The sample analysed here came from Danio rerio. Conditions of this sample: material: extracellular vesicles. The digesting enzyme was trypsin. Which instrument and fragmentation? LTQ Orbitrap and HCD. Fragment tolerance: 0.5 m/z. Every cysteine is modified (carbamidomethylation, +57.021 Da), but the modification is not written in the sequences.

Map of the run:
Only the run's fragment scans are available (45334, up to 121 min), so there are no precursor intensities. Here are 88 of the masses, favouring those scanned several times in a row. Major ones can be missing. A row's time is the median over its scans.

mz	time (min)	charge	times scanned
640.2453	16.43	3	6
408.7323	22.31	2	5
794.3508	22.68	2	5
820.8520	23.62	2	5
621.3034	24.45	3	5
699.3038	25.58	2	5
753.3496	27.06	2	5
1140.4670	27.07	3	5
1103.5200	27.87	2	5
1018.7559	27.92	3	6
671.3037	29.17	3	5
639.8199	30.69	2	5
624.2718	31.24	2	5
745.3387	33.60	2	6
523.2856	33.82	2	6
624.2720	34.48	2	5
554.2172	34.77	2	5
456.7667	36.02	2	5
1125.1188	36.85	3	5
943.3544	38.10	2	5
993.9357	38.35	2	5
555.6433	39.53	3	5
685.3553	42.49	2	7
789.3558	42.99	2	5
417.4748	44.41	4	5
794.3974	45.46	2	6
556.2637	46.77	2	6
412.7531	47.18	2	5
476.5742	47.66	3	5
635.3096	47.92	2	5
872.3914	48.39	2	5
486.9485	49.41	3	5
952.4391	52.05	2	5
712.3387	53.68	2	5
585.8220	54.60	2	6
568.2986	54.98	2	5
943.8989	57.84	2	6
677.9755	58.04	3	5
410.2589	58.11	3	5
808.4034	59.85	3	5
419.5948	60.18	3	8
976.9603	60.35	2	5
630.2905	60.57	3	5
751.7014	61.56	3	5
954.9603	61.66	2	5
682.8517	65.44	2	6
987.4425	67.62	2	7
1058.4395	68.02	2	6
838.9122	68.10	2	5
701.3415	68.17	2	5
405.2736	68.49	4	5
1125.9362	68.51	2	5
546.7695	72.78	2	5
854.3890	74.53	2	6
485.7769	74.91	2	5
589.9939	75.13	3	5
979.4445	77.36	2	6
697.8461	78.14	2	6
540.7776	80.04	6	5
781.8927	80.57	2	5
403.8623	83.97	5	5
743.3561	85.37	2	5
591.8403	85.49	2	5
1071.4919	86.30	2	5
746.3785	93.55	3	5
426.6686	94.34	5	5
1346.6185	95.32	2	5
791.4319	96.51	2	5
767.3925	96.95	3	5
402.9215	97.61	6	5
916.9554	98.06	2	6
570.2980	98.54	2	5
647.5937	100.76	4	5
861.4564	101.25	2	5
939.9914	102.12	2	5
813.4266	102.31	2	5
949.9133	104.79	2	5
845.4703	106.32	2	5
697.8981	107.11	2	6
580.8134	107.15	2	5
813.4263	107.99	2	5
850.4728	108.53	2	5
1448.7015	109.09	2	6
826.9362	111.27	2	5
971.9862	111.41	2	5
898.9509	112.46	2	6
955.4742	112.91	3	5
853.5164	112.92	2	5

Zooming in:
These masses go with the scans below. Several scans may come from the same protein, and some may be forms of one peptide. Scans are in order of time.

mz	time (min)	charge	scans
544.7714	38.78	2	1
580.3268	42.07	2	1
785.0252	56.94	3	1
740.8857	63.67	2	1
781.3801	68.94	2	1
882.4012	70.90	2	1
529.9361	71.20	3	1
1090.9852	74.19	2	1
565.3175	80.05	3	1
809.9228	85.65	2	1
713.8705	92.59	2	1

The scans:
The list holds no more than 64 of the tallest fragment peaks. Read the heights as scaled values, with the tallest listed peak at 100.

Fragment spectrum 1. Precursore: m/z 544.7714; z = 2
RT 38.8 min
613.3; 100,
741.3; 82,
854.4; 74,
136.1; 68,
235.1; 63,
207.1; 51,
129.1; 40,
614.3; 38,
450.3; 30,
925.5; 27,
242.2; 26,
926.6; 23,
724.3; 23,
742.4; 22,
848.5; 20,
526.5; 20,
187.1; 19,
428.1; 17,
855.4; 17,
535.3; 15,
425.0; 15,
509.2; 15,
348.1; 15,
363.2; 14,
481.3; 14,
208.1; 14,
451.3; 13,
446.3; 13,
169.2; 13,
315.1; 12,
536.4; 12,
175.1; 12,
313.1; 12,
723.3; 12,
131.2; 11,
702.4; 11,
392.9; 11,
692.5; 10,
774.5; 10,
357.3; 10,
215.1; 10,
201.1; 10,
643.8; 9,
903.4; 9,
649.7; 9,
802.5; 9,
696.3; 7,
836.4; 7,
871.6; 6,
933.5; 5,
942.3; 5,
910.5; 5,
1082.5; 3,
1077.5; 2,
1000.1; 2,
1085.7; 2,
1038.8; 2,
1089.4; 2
Ranking:
1. YALQYSSTR (0.99)
Protein: Titin isoform X1 (ttn.1, A0AC58GHJ4)
Marked peaks:
mz,ion
175.1,y1
207.1,a2
235.1,b2
348.1,b3
363.2,y3
450.3,y4
613.3,y5
614.3,y5 M+1
724.3,y6-17
741.3,y6
742.4,y6 M+1
836.4,y7-18
854.4,y7
855.4,y7 M+1
925.5,y8

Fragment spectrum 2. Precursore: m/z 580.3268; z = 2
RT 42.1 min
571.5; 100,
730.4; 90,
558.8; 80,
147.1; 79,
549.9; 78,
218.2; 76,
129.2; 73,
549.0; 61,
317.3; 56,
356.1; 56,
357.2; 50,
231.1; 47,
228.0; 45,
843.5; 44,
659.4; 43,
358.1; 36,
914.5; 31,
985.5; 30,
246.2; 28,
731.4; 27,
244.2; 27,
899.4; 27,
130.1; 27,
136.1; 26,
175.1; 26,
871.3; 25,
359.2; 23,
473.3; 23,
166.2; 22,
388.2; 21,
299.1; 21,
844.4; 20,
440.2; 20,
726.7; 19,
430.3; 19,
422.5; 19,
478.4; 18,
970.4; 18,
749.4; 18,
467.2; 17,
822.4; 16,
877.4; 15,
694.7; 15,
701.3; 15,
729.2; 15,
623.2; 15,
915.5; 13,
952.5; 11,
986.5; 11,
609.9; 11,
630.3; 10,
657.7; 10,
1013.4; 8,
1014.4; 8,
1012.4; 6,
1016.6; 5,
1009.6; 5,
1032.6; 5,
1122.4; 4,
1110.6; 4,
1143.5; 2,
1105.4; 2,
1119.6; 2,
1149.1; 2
Ranking:
1. SSAALAWTKPK (0.99)
Protein: Titin isoform X1 (ttn.1, A0AC58GHJ4)
Marked peaks:
mz,ion
147.1,y1 or a2
175.1,b2
218.2,a3
228.0,b3-18
244.2,y2
246.2,b3
299.1,b4-18
317.3,b4
422.5,y7(2+)
430.3,b5
473.3,y4
571.5,prec-18(2+)
659.4,y5
730.4,y6
731.4,y6 M+1
843.5,y7
844.4,y7 M+1
899.4,b9-17
914.5,y8
915.5,y8 M+1
985.5,y9
986.5,y9 M+1
1013.4,b10

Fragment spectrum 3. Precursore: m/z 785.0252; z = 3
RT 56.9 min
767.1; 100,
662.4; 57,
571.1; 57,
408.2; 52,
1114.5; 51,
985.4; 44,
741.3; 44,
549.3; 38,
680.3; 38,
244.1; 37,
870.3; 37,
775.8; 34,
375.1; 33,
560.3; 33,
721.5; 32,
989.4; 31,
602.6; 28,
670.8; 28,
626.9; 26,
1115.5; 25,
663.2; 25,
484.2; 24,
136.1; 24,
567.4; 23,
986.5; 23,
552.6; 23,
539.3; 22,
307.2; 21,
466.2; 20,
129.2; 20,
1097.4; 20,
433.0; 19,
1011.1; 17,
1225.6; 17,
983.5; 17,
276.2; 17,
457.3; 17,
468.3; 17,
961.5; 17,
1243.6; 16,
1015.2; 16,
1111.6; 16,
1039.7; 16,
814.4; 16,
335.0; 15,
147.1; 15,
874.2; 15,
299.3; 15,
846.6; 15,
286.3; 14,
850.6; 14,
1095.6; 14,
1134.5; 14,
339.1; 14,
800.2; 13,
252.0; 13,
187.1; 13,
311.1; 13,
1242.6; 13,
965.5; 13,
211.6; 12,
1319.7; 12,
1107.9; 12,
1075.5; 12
Ranking:
1. NHTLTISTDQQEDEGLYTCK (0.99)
Protein: Titin isoform X1 (ttn.1, A0AC58GHJ4)
Marked peaks:
mz,ion
136.1,imm(Y)
147.1,y1
252.0,b2
286.3,y4(2+)
307.2,y2
335.0,b3-18
408.2,y3
466.2,b4
539.3,a5
549.3,b5-18
567.4,b5
571.1,y4
662.4,b6-18
663.2,b6-18 M+1
680.3,b6
741.3,y6
870.3,y7
965.5,b9-18
983.5,b9
985.4,y8
986.5,y8 M+1
1097.4,y9-17
1111.6,b10
1114.5,y9
1115.5,y9 M+1
1242.6,y10

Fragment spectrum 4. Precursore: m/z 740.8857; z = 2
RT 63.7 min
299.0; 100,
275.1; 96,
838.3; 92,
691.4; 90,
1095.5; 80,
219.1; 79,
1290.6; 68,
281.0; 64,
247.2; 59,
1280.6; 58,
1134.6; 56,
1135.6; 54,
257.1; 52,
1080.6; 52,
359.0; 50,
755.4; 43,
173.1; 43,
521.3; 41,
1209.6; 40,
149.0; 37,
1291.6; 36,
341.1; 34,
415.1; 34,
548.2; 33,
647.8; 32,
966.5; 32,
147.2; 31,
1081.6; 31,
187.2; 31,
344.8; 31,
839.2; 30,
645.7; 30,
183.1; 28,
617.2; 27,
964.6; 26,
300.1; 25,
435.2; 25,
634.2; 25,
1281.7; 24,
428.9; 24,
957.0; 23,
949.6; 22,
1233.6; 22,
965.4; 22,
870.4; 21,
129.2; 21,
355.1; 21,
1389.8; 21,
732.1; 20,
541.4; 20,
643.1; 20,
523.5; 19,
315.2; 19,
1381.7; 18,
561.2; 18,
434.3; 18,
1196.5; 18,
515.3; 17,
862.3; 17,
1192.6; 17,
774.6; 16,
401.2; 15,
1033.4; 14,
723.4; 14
Ranking:
1. VTAENQFGISSSLK (0.99)
Protein: Titin isoform X1 (ttn.1, A0AC58GHJ4)
Marked peaks:
mz,ion
147.2,y1
173.1,a2
183.1,b2-18
401.2,b4
434.3,y4
515.3,b5
521.3,y5
691.4,y7
732.1,prec-18(2+)
838.3,y8
839.2,y8 M+1
949.6,y9-17
966.5,y9
1080.6,y10
1081.6,y10 M+1
1134.6,b11
1192.6,y11-17
1209.6,y11
1280.6,y12
1281.7,y12 M+1
1381.7,y13

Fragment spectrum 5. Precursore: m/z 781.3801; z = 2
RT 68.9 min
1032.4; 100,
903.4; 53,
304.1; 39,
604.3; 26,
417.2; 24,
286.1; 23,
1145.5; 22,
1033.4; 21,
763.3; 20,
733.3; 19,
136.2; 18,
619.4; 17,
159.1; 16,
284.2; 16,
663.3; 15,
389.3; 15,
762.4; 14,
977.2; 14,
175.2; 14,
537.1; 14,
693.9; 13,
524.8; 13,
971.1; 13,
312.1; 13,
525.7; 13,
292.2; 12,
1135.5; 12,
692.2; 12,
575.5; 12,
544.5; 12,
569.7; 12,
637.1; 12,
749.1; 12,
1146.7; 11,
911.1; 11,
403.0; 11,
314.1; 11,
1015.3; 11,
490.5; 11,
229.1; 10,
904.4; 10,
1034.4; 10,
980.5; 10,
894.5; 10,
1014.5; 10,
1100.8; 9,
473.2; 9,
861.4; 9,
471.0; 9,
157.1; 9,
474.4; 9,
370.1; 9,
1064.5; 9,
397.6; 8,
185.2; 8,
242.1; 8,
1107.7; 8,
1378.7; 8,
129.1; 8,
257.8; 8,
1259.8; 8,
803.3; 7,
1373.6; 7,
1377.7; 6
Ranking:
1. STDLIEGLEYEHR (0.99)
Protein: Titin isoform X1 (ttn.1, A0AC58GHJ4)
Marked peaks:
mz,ion
136.2,imm(Y)
157.1,y1-18
175.2,y1
286.1,b3-18
304.1,b3
312.1,y2
389.3,a4
417.2,b4
604.3,y4
733.3,y5
903.4,y7
904.4,y7 M+1
1014.5,y8-18
1032.4,y8
1033.4,y8 M+1
1145.5,y9
1146.7,y9 M+1
1373.6,y11

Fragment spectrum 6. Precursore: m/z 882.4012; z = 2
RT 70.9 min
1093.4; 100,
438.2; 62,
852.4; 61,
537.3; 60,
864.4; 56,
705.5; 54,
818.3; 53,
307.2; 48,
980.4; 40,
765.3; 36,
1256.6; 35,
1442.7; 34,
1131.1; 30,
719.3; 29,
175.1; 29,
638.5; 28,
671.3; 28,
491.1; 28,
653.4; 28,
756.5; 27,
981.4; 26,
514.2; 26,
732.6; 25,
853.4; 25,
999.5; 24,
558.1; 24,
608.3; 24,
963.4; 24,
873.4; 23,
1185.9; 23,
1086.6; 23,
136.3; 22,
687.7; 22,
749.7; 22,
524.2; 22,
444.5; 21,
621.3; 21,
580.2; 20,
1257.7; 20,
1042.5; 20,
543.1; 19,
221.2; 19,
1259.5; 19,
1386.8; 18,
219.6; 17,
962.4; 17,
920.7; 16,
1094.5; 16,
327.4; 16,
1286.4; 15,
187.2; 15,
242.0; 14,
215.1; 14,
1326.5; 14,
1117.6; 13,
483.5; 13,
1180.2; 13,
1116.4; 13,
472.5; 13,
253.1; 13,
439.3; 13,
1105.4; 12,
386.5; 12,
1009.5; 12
Ranking:
1. YGTGEYLQSEVVMCK (0.99)
Protein: Titin isoform X1 (ttn.1, A0AC58GHJ4)
Marked peaks:
mz,ion
221.2,b2
307.2,y2
438.2,y3
439.3,y3 M+1
537.3,y4
653.4,b6-18
671.3,b6
765.3,y6
852.4,y7
853.4,y7 M+1
873.4,prec-18(2+)
980.4,y8
999.5,b9
1093.4,y9
1094.5,y9 M+1
1256.6,y10
1257.7,y10 M+1
1326.5,b12
1442.7,y12

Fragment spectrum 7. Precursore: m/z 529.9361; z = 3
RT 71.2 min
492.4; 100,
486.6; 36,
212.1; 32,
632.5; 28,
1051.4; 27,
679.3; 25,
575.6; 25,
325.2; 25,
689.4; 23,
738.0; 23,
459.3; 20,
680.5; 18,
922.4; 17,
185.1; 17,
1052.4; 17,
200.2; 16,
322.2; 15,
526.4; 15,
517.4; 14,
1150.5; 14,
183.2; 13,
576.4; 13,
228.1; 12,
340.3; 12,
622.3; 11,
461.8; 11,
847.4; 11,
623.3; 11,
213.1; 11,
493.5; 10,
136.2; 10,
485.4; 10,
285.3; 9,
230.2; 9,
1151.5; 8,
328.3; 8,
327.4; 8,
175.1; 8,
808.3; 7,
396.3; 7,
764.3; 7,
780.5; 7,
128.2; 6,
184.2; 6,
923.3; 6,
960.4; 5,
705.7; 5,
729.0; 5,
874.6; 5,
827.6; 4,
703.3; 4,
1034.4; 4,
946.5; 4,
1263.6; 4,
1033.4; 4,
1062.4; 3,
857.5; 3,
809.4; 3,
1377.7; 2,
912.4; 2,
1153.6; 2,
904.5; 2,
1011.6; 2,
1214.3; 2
Ranking:
1. IPNLVENEGYHFR (0.99)
Protein: Titin isoform X1 (ttn.1, A0AC58GHJ4)
Marked peaks:
mz,ion
136.2,imm(Y)
175.1,y1
183.2,a2
230.2,y3(2+)
322.2,y2
325.2,b3
340.3,y5(2+)
459.3,y3
461.8,y7(2+)
486.6,y12-18(3+) or y12-17(3+)
492.4,y12(3+)
517.4,y8-18(2+)
526.4,y8(2+)
575.6,y9(2+)
622.3,y4
632.5,y10(2+)
679.3,y5
689.4,y11(2+)
729.0,y12-18(2+)
738.0,y12(2+)
780.5,b7
808.3,y6
809.4,y6 M+1
922.4,y7
923.3,y7 M+1
1033.4,y8-18
1034.4,y8-17
1051.4,y8
1052.4,y8 M+1
1150.5,y9
1151.5,y9 M+1
1263.6,y10
1377.7,y11

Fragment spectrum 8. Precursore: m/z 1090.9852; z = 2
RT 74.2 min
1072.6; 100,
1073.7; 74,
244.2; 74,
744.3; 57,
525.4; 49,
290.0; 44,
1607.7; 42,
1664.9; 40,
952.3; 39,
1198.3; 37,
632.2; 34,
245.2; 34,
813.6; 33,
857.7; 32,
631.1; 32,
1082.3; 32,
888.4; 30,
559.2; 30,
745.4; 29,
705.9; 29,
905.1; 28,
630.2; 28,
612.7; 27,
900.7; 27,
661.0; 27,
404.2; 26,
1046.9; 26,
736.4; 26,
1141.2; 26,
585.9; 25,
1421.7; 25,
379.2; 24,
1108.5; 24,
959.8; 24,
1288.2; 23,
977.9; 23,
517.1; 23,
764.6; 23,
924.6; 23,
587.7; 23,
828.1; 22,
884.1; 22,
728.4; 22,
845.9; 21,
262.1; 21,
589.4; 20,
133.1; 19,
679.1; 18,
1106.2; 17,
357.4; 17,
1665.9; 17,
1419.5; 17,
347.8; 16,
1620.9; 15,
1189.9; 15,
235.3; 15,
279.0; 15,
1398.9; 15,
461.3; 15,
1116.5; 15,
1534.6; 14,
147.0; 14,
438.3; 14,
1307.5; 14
Ranking:
1. CENLGGESDYSEISDPAIPK (0.99)
Protein: Titin isoform X1 (ttn.1, A0AC58GHJ4)
Marked peaks:
mz,ion
133.1,a1
147.0,y1
244.2,y2
262.1,a2
290.0,b2
357.4,y3
404.2,b3
517.1,b4
525.4,y5
631.1,b6
1082.3,prec-18(2+)
1108.5,b10-17
1421.7,y13
1607.7,y15
1664.9,y16
1665.9,y16 M+1

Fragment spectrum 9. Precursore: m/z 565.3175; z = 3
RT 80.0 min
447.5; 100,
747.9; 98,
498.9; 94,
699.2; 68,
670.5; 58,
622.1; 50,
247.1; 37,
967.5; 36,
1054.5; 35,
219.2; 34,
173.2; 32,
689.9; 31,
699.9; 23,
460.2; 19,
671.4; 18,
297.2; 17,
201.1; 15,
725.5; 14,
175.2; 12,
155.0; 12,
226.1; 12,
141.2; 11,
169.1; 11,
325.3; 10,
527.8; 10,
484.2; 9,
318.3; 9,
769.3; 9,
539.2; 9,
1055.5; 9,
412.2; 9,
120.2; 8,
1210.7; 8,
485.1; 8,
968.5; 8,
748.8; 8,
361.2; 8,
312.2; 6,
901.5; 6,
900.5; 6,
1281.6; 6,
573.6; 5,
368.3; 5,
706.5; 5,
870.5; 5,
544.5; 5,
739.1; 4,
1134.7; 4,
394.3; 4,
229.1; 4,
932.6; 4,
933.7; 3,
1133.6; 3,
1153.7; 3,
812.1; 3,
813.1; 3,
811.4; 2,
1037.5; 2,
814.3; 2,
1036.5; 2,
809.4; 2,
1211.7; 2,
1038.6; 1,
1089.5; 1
Ranking:
1. SIPGPPGRPIVFDVSR (0.99)
Protein: Titin isoform X1 (ttn.1, A0AC58GHJ4)
Marked peaks:
mz,ion
120.2,imm(F)
173.2,a2
175.2,y1
201.1,b2
312.2,y5(2+)
361.2,y3
447.5,y12(3+)
498.9,y14(3+)
527.8,b11-17(2+) or b11-18(2+)
573.6,y10(2+)
622.1,y11(2+)
670.5,y12(2+)
689.9,y13-18(2+)
699.2,y13(2+)
747.9,y14(2+)
932.6,y8

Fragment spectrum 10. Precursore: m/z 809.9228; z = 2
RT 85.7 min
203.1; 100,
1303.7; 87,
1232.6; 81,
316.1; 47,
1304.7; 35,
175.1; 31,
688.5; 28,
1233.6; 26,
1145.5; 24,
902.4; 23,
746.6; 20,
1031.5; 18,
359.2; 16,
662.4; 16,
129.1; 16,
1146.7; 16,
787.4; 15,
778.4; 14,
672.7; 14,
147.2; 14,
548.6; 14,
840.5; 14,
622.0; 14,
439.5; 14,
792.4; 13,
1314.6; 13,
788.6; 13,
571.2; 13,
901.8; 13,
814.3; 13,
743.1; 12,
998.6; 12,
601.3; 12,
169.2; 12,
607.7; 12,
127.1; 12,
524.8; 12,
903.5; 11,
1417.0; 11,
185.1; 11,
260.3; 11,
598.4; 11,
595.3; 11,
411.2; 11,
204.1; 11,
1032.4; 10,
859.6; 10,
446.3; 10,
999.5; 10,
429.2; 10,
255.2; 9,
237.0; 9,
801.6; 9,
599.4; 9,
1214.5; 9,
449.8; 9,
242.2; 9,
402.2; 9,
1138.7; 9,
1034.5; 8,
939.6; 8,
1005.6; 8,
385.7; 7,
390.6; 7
Ranking:
1. AMIASNEDVSELVIK (0.99)
Protein: Titin isoform X1 (ttn.1, A0AC58GHJ4)
Marked peaks:
mz,ion
129.1,y1-18
147.2,y1
175.1,a2
185.1,b2-18
203.1,b2
242.2,y2-18
260.3,y2
316.1,b3
359.2,y3
446.3,a5
571.2,b6-17
601.3,y5
688.5,y6
787.4,y7
814.3,b8-18
902.4,y8
903.5,y8 M+1
1031.5,y9
1032.4,y9 M+1
1145.5,y10
1146.7,y10 M+1
1232.6,y11
1233.6,y11 M+1
1303.7,y12
1304.7,y12 M+1

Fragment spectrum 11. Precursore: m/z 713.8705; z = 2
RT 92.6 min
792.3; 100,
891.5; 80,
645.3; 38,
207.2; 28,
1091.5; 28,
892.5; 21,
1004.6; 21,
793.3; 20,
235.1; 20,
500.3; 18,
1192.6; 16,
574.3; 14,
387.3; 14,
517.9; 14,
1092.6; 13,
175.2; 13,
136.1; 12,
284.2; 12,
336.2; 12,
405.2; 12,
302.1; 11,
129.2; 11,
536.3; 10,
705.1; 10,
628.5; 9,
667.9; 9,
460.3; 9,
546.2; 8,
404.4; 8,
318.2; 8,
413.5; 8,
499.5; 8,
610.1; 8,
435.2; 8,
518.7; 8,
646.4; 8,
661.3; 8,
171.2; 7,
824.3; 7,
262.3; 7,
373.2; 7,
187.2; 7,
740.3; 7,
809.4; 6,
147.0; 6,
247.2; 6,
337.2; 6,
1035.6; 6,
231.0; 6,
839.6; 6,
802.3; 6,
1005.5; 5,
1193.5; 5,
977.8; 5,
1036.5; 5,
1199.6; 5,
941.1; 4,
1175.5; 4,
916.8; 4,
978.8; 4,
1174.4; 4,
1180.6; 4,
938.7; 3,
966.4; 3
Ranking:
1. SFTSLVFANGVER (0.99)
Protein: Titin isoform X1 (ttn.1, A0AC58GHJ4)
Marked peaks:
mz,ion
175.2,y1
207.2,a2
235.1,b2
318.2,b3-18
336.2,b3
405.2,b4-18
460.3,y4
536.3,b5
546.2,y10(2+)
574.3,y5
645.3,y6
646.4,y6 M+1
661.3,y12-18(2+)
705.1,prec-18(2+)
792.3,y7
793.3,y7 M+1
891.5,y8
892.5,y8 M+1
1004.6,y9
1005.5,y9 M+1
1091.5,y10
1092.6,y10 M+1
1175.5,y11-17
1192.6,y11
1193.5,y11 M+1

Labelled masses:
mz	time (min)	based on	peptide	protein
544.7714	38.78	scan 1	YALQYSSTR	ttn.1
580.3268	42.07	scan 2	SSAALAWTKPK	ttn.1
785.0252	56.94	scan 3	NHTLTISTDQQEDEGLYTCK	ttn.1
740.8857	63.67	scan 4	VTAENQFGISSSLK	ttn.1
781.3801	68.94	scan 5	STDLIEGLEYEHR	ttn.1
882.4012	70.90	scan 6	YGTGEYLQSEVVMCK	ttn.1
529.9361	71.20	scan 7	IPNLVENEGYHFR	ttn.1
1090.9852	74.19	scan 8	CENLGGESDYSEISDPAIPK	ttn.1
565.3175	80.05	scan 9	SIPGPPGRPIVFDVSR	ttn.1
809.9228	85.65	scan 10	AMIASNEDVSELVIK	ttn.1
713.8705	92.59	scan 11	SFTSLVFANGVER	ttn.1

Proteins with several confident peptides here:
- Scans 1, 2, 3, 4, 5, 6, 7, 8, 9, 10 and 11: 11 peptides of Titin isoform X1 (ttn.1, A0AC58GHJ4). These scans cover residues 23436-23444, 24253-24267, 24271-24286, 24334-24346, 24522-24536, 24643-24656, 24685-24695, 24927-24946, 25123-25135, 25239-25258 and 25419-25431 of its 27553 residues.